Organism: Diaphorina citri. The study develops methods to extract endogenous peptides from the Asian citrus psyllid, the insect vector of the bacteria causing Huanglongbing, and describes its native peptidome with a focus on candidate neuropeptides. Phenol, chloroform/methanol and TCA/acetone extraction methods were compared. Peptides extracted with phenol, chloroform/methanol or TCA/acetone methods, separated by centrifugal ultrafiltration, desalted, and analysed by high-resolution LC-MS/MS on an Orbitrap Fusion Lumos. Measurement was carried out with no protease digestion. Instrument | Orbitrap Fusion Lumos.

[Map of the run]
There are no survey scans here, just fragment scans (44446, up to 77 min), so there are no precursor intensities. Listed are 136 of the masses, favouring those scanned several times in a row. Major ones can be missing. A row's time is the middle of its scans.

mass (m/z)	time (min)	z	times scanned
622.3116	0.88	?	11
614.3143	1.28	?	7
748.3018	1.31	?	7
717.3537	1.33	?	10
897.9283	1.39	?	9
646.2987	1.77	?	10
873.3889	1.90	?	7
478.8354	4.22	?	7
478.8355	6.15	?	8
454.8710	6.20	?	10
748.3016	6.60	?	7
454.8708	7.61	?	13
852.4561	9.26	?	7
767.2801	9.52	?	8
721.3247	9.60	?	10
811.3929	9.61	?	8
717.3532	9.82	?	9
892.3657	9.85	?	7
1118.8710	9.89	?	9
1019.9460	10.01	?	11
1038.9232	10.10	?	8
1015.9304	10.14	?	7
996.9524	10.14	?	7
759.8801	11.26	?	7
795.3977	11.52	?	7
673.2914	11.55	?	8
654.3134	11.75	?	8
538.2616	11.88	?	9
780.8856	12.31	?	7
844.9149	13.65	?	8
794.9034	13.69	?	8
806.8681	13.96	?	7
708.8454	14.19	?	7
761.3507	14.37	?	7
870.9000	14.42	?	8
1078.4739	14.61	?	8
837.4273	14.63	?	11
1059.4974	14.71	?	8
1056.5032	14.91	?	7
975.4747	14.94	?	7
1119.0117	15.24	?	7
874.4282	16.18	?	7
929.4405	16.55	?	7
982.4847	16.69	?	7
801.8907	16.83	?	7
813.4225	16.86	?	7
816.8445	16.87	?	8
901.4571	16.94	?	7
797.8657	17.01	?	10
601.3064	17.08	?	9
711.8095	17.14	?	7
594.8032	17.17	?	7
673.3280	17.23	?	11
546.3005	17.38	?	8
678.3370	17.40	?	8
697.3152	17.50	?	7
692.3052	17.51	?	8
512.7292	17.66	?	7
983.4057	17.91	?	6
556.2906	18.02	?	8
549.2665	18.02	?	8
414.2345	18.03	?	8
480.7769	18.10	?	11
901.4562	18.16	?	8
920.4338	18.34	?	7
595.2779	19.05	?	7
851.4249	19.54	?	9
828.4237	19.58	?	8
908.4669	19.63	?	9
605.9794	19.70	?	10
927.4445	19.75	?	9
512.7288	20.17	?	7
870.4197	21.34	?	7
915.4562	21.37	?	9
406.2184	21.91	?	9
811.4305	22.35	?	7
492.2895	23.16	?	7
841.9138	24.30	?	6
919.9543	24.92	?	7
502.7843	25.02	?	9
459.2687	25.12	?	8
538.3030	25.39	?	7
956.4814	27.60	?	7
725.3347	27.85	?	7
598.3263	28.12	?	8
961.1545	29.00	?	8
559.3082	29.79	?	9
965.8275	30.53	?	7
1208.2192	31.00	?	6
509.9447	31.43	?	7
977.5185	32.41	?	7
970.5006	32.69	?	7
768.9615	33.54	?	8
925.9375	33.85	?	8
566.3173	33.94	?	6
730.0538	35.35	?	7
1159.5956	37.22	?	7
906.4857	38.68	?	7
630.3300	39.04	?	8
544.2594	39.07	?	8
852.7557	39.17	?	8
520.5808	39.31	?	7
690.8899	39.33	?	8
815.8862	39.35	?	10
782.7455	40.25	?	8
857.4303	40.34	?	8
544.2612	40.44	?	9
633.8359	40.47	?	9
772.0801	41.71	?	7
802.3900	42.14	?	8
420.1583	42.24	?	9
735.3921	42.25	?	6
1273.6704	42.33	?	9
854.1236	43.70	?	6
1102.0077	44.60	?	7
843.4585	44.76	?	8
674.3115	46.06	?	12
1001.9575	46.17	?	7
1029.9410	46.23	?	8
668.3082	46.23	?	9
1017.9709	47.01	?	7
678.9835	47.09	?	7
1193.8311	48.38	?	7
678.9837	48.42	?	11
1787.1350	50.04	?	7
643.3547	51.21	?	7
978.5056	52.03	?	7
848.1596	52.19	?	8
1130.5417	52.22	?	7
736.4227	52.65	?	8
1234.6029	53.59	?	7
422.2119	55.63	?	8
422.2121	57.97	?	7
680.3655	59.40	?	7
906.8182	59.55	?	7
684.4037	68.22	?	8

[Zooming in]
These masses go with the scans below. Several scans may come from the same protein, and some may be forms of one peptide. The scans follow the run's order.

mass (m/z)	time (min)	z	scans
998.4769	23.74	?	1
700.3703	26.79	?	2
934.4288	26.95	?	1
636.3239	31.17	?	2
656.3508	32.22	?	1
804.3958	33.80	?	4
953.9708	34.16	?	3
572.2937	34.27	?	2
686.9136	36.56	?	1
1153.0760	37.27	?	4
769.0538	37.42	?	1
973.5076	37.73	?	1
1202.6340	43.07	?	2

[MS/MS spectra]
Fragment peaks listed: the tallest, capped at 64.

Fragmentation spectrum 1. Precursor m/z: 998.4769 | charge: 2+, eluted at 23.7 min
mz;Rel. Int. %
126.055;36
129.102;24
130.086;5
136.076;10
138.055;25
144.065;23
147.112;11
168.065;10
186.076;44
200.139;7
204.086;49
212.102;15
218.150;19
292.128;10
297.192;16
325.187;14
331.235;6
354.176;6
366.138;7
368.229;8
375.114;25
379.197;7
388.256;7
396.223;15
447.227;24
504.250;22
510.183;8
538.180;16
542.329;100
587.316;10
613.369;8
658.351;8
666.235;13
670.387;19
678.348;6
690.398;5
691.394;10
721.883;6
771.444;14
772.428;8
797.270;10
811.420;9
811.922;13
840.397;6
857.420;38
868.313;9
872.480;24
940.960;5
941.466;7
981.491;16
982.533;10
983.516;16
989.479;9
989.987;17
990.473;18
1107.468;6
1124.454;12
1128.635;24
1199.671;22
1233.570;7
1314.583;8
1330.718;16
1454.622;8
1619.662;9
First choice: DSGDYQMAKQTTGAPGGLAK
Estimated confidence: 99%
Fragment ions: 129.102: y1-H2O, 130.086: y1-NH3, 136.076: immonium Y, 147.112: y1, 200.139: y2-H2O, 212.102: int(PGG), 218.150: y2, 292.128: int(YQ), 325.187: int(PGGL), 331.235: y3, 375.114: b4, 388.256: y4, 396.223: int(PGGLA), 510.183: a5, 538.180: b5, 542.329: y6, 613.369: y7, 666.235: b6, 670.387: y8, 797.270: b7, 811.420: y16²⁺, 811.922: y16²⁺ isotope, 868.313: b8, 872.480: y10, 940.960: y19²⁺, 941.466: y19²⁺ isotope, 982.533: y11-H2O, 983.516: y11-NH3, 1128.635: y12, 1199.671: y13, 1330.718: y14, 1454.622: b14

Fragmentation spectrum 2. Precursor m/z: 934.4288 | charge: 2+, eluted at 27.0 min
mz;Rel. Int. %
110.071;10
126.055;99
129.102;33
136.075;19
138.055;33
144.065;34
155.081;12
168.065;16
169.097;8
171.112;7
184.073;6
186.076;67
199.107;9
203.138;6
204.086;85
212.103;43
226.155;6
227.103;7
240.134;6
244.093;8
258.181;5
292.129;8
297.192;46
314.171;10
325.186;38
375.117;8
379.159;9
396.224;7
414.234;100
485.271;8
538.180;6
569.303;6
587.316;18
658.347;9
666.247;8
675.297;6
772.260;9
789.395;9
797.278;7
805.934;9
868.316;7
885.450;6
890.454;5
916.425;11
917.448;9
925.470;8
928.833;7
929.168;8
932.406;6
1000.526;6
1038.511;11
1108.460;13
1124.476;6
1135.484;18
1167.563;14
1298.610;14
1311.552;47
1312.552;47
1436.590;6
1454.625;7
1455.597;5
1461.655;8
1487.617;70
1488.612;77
Against scan 1, this peptide measures about 128.10 Da lighter. Recurring here: that scan's b4, b5, b6, b7, b8 and b14. Shifted by that mass: scan 1's y3 to 203.138 (y2 here), y6 to 414.234 (y5 here), y7 to 485.271 (y6 here), y12 to 1000.526 (y11 here).
First choice: DSGDYQMAKQTTGAPGGLA
Estimated confidence: 99%
Fragment ions: 136.075: immonium Y, 203.138: y2, 375.117: b4, 414.234: y5, 485.271: y6, 538.180: b5, 666.247: b6, 797.278: b7, 868.316: b8, 1000.526: y11, 1124.476: b10, 1436.590: b14-H2O, 1454.625: b14

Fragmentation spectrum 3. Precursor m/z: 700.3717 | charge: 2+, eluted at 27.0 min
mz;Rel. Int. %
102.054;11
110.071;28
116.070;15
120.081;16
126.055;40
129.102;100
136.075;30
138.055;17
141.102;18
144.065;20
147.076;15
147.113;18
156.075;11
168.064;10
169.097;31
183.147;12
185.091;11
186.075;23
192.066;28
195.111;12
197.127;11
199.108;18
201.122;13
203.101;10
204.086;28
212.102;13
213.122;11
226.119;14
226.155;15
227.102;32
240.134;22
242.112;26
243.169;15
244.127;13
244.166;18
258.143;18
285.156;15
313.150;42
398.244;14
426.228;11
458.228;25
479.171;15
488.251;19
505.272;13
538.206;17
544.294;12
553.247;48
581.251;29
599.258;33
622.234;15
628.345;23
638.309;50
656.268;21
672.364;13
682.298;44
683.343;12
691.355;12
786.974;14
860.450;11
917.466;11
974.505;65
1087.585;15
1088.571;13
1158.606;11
First choice: SGPAIGGHSTFLQK
Estimated confidence: 99%
Fragment ions: 110.071: immonium H, 120.081: immonium F, 129.102: y1-H2O, 147.113: y1, 226.119: int(GPA), 242.112: b3, 258.143: y2-NH3, 285.156: a4, 313.150: b4, 426.228: b5, 544.294: y10²⁺, 628.345: y12²⁺, 691.355: prec-H2O²⁺, 860.450: y7, 917.466: y8, 974.505: y9, 1087.585: y10, 1158.606: y11

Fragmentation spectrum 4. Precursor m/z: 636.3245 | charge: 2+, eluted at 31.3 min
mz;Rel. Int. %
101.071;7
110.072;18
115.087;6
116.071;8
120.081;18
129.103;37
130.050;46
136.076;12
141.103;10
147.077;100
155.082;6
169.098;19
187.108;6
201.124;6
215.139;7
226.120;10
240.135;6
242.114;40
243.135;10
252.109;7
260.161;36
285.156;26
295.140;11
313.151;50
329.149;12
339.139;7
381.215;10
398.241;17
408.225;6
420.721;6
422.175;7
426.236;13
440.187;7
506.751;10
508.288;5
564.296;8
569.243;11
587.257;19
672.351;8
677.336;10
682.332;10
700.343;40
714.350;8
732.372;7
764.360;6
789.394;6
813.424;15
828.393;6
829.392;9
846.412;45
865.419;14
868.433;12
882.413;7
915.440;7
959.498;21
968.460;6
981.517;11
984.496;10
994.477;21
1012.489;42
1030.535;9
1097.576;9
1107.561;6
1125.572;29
Against scan 3, this peptide measures about 128.09 Da lighter. Shared peaks include scan 3's b3, b4 and b5. Shifted by that mass, divided by the ion's charge: that scan's y7 to 732.372 (y6 here), y9 to 846.412 (y8 here), y10 to 959.498 (y9 here), y12²⁺ to 564.296 (y11²⁺ here).
First choice: SGPAIGGHSTFLQ
Estimated confidence: 99%
Fragment ions: 101.071: immonium Q, 110.072: immonium H, 120.081: immonium F, 130.050: y1-NH3, 141.103: int(PA-CO), 147.077: y1, 155.082: int(GP), 169.098: int(PA), 226.120: int(GPA), 242.114: b3, 243.135: y2-NH3, 252.109: int(GGH), 260.161: y2, 285.156: a4, 295.140: b4-H2O, 313.151: b4, 339.139: int(GGHS), 398.241: a5, 408.225: b5-H2O, 426.236: b5, 506.751: b11²⁺, 564.296: y11²⁺, 677.336: b8, 732.372: y6, 789.394: y7, 829.392: y8-NH3, 846.412: y8, 865.419: b10, 959.498: y9, 984.496: a11, 994.477: b11-H2O, 1012.489: b11, 1030.535: y10, 1097.576: a12, 1107.561: b12-H2O, 1125.572: b12

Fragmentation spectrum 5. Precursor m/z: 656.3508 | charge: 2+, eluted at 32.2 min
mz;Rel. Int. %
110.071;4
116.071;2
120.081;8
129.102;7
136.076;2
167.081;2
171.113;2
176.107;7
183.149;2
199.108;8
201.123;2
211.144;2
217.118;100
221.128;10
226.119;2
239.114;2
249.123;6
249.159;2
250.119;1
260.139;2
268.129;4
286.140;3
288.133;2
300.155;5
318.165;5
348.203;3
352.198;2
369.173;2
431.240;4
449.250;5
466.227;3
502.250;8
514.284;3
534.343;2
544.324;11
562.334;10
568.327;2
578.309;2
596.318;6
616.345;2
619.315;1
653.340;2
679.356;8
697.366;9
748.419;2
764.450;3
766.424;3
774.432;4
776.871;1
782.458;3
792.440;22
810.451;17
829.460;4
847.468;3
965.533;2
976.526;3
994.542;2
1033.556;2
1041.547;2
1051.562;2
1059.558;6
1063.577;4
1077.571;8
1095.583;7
First choice: FTPLHTIPSTPT
Estimated confidence: 98%
Fragment ions: 110.071: immonium H, 120.081: immonium F, 183.149: int(PL-CO), 199.108: y2-H2O, 211.144: int(PL), 217.118: y2, 221.128: a2, 239.114: int(HT), 249.123: b2, 268.129: int(PST-H2O), 286.140: int(PST), 300.155: y3-H2O, 318.165: y3, 348.203: int(PLH), 352.198: int(LHT), 449.250: int(TPLH), 502.250: y5, 562.334: int(PLHTI), 568.327: a5, 578.309: b5-H2O, 596.318: b5, 679.356: b6-H2O, 697.366: b6, 782.458: a7, 792.440: b7-H2O, 810.451: b7, 976.526: b9-H2O, 994.542: b9, 1063.577: y10, 1077.571: b10-H2O, 1095.583: b10

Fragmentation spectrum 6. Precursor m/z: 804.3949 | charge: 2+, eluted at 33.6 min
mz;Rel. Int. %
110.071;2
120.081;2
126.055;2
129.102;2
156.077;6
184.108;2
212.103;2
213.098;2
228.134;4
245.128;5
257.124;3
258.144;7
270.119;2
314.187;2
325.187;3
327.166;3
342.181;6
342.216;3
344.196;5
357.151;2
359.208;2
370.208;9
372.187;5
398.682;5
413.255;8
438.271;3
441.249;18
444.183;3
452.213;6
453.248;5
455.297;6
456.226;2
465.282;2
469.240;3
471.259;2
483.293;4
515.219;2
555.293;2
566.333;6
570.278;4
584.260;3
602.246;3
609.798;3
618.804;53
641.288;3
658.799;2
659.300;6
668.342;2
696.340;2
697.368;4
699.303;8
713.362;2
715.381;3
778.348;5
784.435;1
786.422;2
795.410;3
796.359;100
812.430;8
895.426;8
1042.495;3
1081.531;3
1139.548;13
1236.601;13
First choice: SGINPPFVPPSASSGGH
Estimated confidence: 99%
Fragment ions: 110.071: immonium H, 120.081: immonium F, 156.077: y1, 184.108: int(NP-CO), 212.103: int(NP), 213.098: y2, 228.134: int(IN), 245.128: int(PF), 258.144: b3, 270.119: y3, 325.187: int(INP), 342.181: int(PPF), 344.196: int(PFV), 357.151: y4, 372.187: b4, 398.682: y9²⁺, 441.249: int(PPFV), 444.183: y5, 452.213: b5-NH3, 456.226: int(NPPF), 469.240: b5, 515.219: y6, 570.278: y12²⁺, 602.246: y7, 609.798: y13-H2O²⁺, 618.804: y13²⁺, 696.340: b7-NH3, 699.303: y8, 713.362: b7, 778.348: y9-H2O, 784.435: a8, 795.410: b8-NH3, 796.359: y9, 812.430: b8, 895.426: y10, 1042.495: y11, 1139.548: y12, 1236.601: y13

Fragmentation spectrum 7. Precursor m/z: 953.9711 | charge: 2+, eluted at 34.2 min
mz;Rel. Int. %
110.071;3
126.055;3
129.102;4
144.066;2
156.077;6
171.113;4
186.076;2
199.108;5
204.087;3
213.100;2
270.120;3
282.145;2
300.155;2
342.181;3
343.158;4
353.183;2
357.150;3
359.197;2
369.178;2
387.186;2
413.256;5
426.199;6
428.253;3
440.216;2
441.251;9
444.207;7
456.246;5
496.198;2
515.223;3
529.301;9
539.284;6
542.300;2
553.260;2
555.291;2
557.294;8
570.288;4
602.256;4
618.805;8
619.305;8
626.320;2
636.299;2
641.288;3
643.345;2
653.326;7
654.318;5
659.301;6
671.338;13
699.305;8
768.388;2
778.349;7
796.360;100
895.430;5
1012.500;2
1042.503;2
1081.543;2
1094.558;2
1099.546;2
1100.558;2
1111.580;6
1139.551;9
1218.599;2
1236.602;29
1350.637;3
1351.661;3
Relative to scan 6, the neutral mass is about 299.15 Da heavier. Recurring here: that scan's y8, y9, y10, y11, y12, y12²⁺, y13 and y13²⁺. Moved by the same mass: that scan's b3 to 557.294 (b6 here), b4 to 671.338 (b7 here), b5 to 768.388 (b8 here), b7 to 1012.500 (b10 here), b8 to 1111.580 (b11 here).
First choice: TPTSGINPPFVPPSASSGGH
Estimated confidence: 99%
Fragment ions: 110.071: immonium H, 156.077: y1, 171.113: a2, 199.108: b2, 213.100: y2, 270.120: y3, 282.145: b3-H2O, 300.155: b3, 342.181: int(PPF), 353.183: int(PPSA), 357.150: y4, 369.178: b4-H2O, 387.186: b4, 426.199: b5-H2O, 440.216: int(PPSAS), 441.251: int(PPFV), 444.207: b5, 456.246: int(PTSGI), 515.223: y6, 529.301: a6, 539.284: b6-H2O, 557.294: b6, 570.288: y12²⁺, 602.256: y7, 618.805: y13²⁺, 619.305: y13²⁺ isotope, 643.345: a7, 653.326: b7-H2O, 654.318: b7-NH3, 671.338: b7, 699.305: y8, 768.388: b8, 778.349: y9-H2O, 796.360: y9, 895.430: y10, 1012.500: b10, 1042.503: y11, 1094.558: b11-NH3, 1111.580: b11, 1139.551: y12, 1218.599: y13-H2O, 1236.602: y13, 1350.637: y14

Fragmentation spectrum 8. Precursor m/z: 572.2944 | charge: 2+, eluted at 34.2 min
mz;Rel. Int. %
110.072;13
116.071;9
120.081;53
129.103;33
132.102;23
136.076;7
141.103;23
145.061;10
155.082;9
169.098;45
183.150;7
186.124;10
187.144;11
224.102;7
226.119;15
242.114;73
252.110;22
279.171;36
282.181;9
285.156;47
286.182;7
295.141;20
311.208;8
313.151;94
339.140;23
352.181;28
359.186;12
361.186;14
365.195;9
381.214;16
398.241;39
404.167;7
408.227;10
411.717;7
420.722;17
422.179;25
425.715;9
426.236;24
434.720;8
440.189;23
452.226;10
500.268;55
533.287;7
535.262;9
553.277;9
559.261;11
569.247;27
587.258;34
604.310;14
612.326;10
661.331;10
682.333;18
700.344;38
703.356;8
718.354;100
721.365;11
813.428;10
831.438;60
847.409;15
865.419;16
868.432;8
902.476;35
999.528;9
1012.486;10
Relative to scan 4, the neutral mass is about 128.06 Da lighter. Recurring here: that scan's b3, b4, b5, b10 and b11. Shifted by that mass: that scan's y2 to 132.102 (y1 here), y6 to 604.310 (y5 here), y7 to 661.331 (y6 here), y8 to 718.354 (y7 here), y9 to 831.438 (y8 here).
First choice: SGPAIGGHSTFL
Estimated confidence: 99%
Fragment ions: 110.072: immonium H, 120.081: immonium F, 132.102: y1, 141.103: int(PA-CO), 145.061: b2, 155.082: int(GP), 169.098: int(PA), 224.102: b3-H2O, 226.119: int(GPA), 242.114: b3, 252.110: int(GGH), 279.171: y2, 282.181: int(PAI), 285.156: a4, 295.141: b4-H2O, 313.151: b4, 339.140: int(GGHS), 365.195: int(IGGH), 398.241: a5, 408.227: b5-H2O, 426.236: b5, 500.268: y10²⁺, 533.287: int(PAIGGH), 604.310: y5, 661.331: y6, 700.344: y7-H2O, 718.354: y7, 813.428: y8-H2O, 831.438: y8, 847.409: b10-H2O, 865.419: b10, 902.476: y9, 999.528: y10, 1012.486: b11

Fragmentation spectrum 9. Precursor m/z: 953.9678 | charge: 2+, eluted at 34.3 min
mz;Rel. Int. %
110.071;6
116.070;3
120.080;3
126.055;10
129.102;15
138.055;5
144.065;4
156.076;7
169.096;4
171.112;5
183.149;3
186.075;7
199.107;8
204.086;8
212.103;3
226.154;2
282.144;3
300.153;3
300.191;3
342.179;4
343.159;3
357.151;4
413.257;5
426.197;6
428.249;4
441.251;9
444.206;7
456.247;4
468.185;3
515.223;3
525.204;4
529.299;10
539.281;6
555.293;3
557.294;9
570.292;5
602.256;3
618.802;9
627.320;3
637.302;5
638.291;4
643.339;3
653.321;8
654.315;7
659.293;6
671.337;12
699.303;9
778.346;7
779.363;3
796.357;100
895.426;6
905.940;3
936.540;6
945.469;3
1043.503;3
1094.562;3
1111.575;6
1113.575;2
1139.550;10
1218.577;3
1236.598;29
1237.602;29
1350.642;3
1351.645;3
Same precursor as scan 7 and at about the same time. The peaks in common include scan 7's y7, y8, y9, y10, y12, y13, y13²⁺ and y14.
First choice: TPTSGINPPFVPPSASSGGH
Estimated confidence: 99%
Fragment ions: 110.071: immonium H, 120.080: immonium F, 156.076: y1, 171.112: a2, 199.107: b2, 212.103: int(NP), 282.144: b3-H2O, 300.153: b3, 342.179: int(PPF), 343.159: int(PTSG), 357.151: y4, 426.197: b5-H2O, 441.251: int(PPFV), 444.206: b5, 456.247: int(PTSGI), 515.223: y6, 529.299: a6, 539.281: b6-H2O, 557.294: b6, 602.256: y7, 618.802: y13²⁺, 643.339: a7, 653.321: b7-H2O, 654.315: b7-NH3, 671.337: b7, 699.303: y8, 778.346: y9-H2O, 796.357: y9, 895.426: y10, 1111.575: b11, 1139.550: y12, 1218.577: y13-H2O, 1236.598: y13, 1237.602: y13 isotope, 1350.642: y14, 1351.645: y14 isotope

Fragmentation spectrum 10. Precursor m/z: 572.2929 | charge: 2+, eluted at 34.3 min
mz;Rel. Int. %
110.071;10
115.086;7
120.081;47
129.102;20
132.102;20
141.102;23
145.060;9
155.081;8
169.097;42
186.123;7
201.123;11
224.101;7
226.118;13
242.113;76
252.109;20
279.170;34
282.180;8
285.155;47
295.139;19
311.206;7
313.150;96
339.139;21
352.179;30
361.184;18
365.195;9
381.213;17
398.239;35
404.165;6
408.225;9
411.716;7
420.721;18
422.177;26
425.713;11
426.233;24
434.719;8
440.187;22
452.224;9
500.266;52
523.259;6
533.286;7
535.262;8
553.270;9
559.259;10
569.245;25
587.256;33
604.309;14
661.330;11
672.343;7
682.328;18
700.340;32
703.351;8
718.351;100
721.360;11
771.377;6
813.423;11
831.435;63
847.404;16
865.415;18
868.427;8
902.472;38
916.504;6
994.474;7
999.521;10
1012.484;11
Same precursor as scan 8 and at about the same time. Recurring here: scan 8's y2, y5, y6, y7, y8, y9, y10 and y10²⁺.
First choice: SGPAIGGHSTFL
Estimated confidence: 99%
Fragment ions: 110.071: immonium H, 120.081: immonium F, 132.102: y1, 141.102: int(PA-CO), 145.060: b2, 155.081: int(GP), 169.097: int(PA), 224.101: b3-H2O, 226.118: int(GPA), 242.113: b3, 252.109: int(GGH), 279.170: y2, 282.180: int(PAI), 285.155: a4, 295.139: b4-H2O, 313.150: b4, 339.139: int(GGHS), 365.195: int(IGGH), 398.239: a5, 408.225: b5-H2O, 426.233: b5, 500.266: y10²⁺, 533.286: int(PAIGGH), 604.309: y5, 661.330: y6, 700.340: y7-H2O, 718.351: y7, 813.423: y8-H2O, 831.435: y8, 847.404: b10-H2O, 865.415: b10, 902.472: y9, 994.474: b11-H2O, 999.521: y10, 1012.484: b11

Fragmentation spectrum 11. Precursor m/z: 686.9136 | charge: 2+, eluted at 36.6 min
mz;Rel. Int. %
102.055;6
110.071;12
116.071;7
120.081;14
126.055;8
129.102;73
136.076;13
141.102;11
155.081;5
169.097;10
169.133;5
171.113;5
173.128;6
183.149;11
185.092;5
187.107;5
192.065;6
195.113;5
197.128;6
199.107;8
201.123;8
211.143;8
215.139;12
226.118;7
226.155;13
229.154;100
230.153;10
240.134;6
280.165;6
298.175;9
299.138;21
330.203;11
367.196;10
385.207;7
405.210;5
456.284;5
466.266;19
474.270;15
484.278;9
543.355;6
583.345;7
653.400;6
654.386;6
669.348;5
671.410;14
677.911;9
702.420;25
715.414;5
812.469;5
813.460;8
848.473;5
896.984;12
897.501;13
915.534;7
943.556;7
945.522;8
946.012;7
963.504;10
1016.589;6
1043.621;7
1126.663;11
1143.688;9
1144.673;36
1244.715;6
First choice: KTSIIQPKFTPL
Estimated confidence: 99%
Fragment ions: 120.081: immonium F, 211.143: y2-H2O, 229.154: y2, 230.153: b2, 330.203: y3, 474.270: int(PKFT), 543.355: b5, 653.400: b6-H2O, 654.386: b6-NH3, 671.410: b6, 677.911: prec-H2O²⁺, 702.420: y6, 812.469: y7-H2O, 813.460: y7-NH3, 943.556: y8, 1043.621: b9, 1126.663: b10-H2O, 1143.688: y10, 1144.673: b10, 1244.715: y11

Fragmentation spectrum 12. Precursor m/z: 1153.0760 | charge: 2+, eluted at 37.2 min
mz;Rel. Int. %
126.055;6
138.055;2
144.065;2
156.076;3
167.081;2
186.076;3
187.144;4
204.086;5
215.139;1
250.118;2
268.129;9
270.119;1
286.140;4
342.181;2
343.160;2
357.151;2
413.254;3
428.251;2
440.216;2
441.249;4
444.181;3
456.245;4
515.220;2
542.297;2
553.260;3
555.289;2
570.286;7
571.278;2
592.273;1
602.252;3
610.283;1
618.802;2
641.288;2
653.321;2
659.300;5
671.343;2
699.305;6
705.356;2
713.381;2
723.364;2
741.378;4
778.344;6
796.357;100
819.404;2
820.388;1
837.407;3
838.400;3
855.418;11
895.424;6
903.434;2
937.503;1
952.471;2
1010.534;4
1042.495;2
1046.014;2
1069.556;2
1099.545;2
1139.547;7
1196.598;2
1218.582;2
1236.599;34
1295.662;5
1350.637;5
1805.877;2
Compared with scan 7, the neutral mass is about 398.21 Da heavier. Recurring here: scan 7's y8, y9, y10, y11, y12, y13, y13²⁺ and y14. Moved by the same mass: that scan's b7 to 1069.556 (b11 here).
First choice: TIPSTPTSGINPPFVPPSASSGGH
Estimated confidence: 99%
Fragment ions: 156.076: y1, 187.144: a2, 215.139: b2, 268.129: int(PST-H2O), 270.119: y3, 286.140: int(PST), 342.181: int(PPF), 343.160: int(PTSG), 357.151: y4, 440.216: int(PPSAS), 441.249: int(PPFV), 444.181: y5, 456.245: int(PTSGI), 515.220: y6, 570.286: int(PTSGIN), 602.252: y7, 618.802: y13²⁺, 699.305: y8, 723.364: y15-H2O²⁺, 778.344: y9-H2O, 796.357: y9, 895.424: y10, 937.503: b10-H2O, 1042.495: y11, 1046.014: y22²⁺, 1069.556: b11, 1139.547: y12, 1218.582: y13-H2O, 1236.599: y13, 1350.637: y14, 1805.877: y19

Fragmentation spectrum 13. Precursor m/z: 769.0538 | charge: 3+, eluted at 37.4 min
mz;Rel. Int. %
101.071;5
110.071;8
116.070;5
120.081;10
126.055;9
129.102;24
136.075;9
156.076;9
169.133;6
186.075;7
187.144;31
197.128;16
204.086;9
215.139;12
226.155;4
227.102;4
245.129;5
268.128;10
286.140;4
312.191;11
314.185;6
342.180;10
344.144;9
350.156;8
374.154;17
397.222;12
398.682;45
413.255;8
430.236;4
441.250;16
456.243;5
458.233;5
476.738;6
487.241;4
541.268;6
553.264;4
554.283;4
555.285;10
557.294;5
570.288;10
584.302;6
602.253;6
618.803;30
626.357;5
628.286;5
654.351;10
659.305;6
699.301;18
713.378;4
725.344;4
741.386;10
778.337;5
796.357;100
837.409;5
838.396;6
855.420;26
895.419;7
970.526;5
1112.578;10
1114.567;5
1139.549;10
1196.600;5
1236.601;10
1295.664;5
The same neutral mass as scan 12, in a different charge state and at about the same time. Shared peaks include scan 12's y1, y7, y8, y9, y10, y12, y13 and y13²⁺.
First choice: TIPSTPTSGINPPFVPPSASSGGH
Estimated confidence: 90%
Fragment ions: 110.071: immonium H, 120.081: immonium F, 156.076: y1, 187.144: a2, 197.128: b2-H2O, 215.139: b2, 245.129: int(PF), 268.128: int(PST-H2O), 286.140: int(PST), 312.191: b3, 342.180: int(PPF), 350.156: y8²⁺, 398.682: y9²⁺, 441.250: int(PPFV), 456.243: int(PTSGI), 570.288: int(PTSGIN), 602.253: y7, 618.803: y13²⁺, 699.301: y8, 796.357: y9, 895.419: y10, 1139.549: y12, 1236.601: y13

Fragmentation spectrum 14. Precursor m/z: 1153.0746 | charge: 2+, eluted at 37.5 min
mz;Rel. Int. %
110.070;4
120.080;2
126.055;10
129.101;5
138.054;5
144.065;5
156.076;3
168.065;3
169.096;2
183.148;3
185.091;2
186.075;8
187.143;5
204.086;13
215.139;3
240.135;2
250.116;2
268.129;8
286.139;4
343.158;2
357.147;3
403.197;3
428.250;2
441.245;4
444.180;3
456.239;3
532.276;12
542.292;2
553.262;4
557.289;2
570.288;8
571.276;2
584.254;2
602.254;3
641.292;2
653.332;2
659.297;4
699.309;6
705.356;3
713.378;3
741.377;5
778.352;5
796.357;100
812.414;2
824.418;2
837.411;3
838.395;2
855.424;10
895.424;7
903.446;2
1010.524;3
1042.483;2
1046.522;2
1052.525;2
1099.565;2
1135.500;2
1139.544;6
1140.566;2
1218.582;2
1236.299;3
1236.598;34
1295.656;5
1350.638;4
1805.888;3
Same precursor as scan 12 and at about the same time. Recurring here: that scan's y8, y9, y10, y11, y12, y13, y14 and y19.
First choice: TIPSTPTSGINPPFVPPSASSGGH
Estimated confidence: 99%
Fragment ions: 110.070: immonium H, 120.080: immonium F, 156.076: y1, 185.091: int(PS), 187.143: a2, 215.139: b2, 268.129: int(PST-H2O), 286.139: int(PST), 343.158: int(PTSG), 357.147: y4, 441.245: int(PPFV), 444.180: y5, 570.288: y12²⁺, 584.254: y7-H2O, 602.254: y7, 699.309: y8, 778.352: y9-H2O, 796.357: y9, 824.418: b9-H2O, 895.424: y10, 903.446: y19²⁺, 1042.483: y11, 1052.525: b11-NH3, 1139.544: y12, 1218.582: y13-H2O, 1236.598: y13, 1350.638: y14, 1805.888: y19

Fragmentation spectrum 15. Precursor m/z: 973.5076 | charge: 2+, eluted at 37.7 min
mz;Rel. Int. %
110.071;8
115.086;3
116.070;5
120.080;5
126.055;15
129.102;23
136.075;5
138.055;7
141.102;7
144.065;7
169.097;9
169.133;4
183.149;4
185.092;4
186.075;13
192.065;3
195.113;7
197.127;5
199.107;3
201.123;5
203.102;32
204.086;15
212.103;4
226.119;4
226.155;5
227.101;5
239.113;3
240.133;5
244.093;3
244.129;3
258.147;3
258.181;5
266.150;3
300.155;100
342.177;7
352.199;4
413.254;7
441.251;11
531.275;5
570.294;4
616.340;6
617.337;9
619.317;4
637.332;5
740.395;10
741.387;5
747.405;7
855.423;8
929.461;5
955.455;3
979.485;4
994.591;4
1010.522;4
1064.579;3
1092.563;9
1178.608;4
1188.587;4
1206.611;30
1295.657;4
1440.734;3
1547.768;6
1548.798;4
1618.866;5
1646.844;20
First choice: HTIPSTPTSGINPPFVPPS
Estimated confidence: 99%
Fragment ions: 110.071: immonium H, 120.080: immonium F, 169.133: int(VP-CO), 185.092: y2-H2O, 195.113: int(PP), 197.127: int(VP), 199.107: int(TP), 203.102: y2, 212.103: int(NP), 239.113: b2, 300.155: y3, 352.199: b3, 441.251: int(PPFV), 619.317: b6-H2O, 637.332: b6, 740.395: y7, 979.485: b10, 1092.563: b11, 1178.608: a12, 1188.587: b12-H2O, 1206.611: b12, 1547.768: b15, 1646.844: b16

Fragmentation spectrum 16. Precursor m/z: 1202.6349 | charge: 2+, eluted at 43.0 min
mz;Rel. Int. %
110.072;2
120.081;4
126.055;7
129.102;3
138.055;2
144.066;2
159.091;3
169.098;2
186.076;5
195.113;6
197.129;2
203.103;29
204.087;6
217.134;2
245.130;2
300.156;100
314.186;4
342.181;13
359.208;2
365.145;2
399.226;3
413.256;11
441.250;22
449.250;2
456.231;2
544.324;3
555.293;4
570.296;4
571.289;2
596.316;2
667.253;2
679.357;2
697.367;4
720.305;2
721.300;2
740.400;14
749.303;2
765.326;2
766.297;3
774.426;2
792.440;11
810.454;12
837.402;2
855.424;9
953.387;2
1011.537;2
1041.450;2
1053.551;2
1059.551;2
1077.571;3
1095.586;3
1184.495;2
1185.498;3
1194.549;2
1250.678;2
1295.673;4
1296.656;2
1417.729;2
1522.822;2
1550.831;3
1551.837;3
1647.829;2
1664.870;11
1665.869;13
Against scan 15, the neutral mass is about 458.25 Da heavier. Shared peaks include scan 15's y2, y3 and y7. Shifted by that mass: scan 15's b2 to 697.367 (b6 here), b3 to 810.454 (b7 here), b6 to 1095.586 (b10 here), b11 to 1550.831 (b15 here), b12 to 1664.870 (b16 here).
First choice: FTPLHTIPSTPTSGINPPFVPPS
Estimated confidence: 90%
Fragment ions: 110.072: immonium H, 120.081: immonium F, 195.113: int(PP), 197.129: int(VP), 203.103: y2, 217.134: int(PF-CO), 245.130: int(PF), 300.156: y3, 342.181: int(PPF), 399.226: y4, 441.250: b4-H2O, 449.250: int(TPLH), 596.316: b5, 679.357: b6-H2O, 697.367: b6, 740.400: y7, 792.440: b7-H2O, 810.454: b7, 1077.571: b10-H2O, 1095.586: b10, 1522.822: a15, 1550.831: b15, 1551.837: b15 isotope, 1647.829: b16-NH3, 1664.870: b16, 1665.869: b16 isotope

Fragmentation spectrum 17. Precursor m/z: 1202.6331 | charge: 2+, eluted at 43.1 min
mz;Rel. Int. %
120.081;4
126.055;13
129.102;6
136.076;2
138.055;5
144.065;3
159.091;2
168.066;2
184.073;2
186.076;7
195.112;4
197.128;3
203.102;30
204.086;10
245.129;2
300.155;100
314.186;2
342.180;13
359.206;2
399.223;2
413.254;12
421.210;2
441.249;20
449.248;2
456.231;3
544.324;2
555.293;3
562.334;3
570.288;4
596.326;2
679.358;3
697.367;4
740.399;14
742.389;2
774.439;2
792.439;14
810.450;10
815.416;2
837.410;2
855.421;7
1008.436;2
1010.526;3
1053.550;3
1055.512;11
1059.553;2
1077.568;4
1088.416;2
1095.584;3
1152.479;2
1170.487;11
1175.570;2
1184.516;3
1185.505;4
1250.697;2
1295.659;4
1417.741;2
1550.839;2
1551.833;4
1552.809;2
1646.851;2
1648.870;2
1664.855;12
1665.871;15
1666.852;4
Same precursor as scan 16 and at about the same time. Recurring here: scan 16's b7, b10, b15, b16, y2, y3, y4 and y7.
First choice: FTPLHTIPSTPTSGINPPFVPPS
Estimated confidence: 90%
Fragment ions: 120.081: immonium F, 195.112: int(PP), 197.128: int(VP), 203.102: y2, 245.129: int(PF), 300.155: y3, 342.180: int(PPF), 399.223: y4, 441.249: b4-H2O, 449.248: int(TPLH), 562.334: int(PLHTI), 570.288: int(PTSGIN), 596.326: b5, 679.358: b6-H2O, 697.367: b6, 740.399: y7, 792.439: b7-H2O, 810.450: b7, 837.410: y8-NH3, 1077.568: b10-H2O, 1095.584: b10, 1550.839: b15, 1551.833: b15 isotope, 1646.851: b16-H2O, 1664.855: b16, 1665.871: b16 isotope

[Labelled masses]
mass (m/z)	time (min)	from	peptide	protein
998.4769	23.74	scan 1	DSGDYQMAKQTTGAPGGLAK	Alpha-endosulfine (A0A1S3DKE3)
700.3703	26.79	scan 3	SGPAIGGHSTFLQK	Alpha-endosulfine (A0A1S3DKE3)
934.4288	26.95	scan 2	DSGDYQMAKQTTGAPGGLA	Alpha-endosulfine (A0A1S3DKE3)
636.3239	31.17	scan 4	SGPAIGGHSTFLQ	Alpha-endosulfine (A0A1S3DKE3)
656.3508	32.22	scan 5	FTPLHTIPSTPT	Alpha-endosulfine (A0A1S3DKE3)
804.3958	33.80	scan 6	SGINPPFVPPSASSGGH	Alpha-endosulfine (A0A1S3DKE3)
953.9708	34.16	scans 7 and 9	TPTSGINPPFVPPSASSGGH	Alpha-endosulfine (A0A1S3DKE3)
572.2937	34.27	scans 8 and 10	SGPAIGGHSTFL	Alpha-endosulfine (A0A1S3DKE3)
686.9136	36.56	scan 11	KTSIIQPKFTPL	Alpha-endosulfine (A0A1S3DKE3)
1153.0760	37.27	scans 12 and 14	TIPSTPTSGINPPFVPPSASSGGH	Alpha-endosulfine (A0A1S3DKE3)
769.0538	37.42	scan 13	TIPSTPTSGINPPFVPPSASSGGH	Alpha-endosulfine (A0A1S3DKE3)
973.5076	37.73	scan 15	HTIPSTPTSGINPPFVPPS	Alpha-endosulfine (A0A1S3DKE3)
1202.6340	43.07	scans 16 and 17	FTPLHTIPSTPTSGINPPFVPPS	Alpha-endosulfine (A0A1S3DKE3)

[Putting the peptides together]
- Scans 1, 2, 3, 4, 5, 6, 7, 8, 9, 10, 11, 12, 13, 14, 15, 16 and 17: 12 peptides of Alpha-endosulfine (LOC103520391, A0A1S3DKE3). These scans cover residues 49-62, 72-91 and 121-157 of its 157 residues.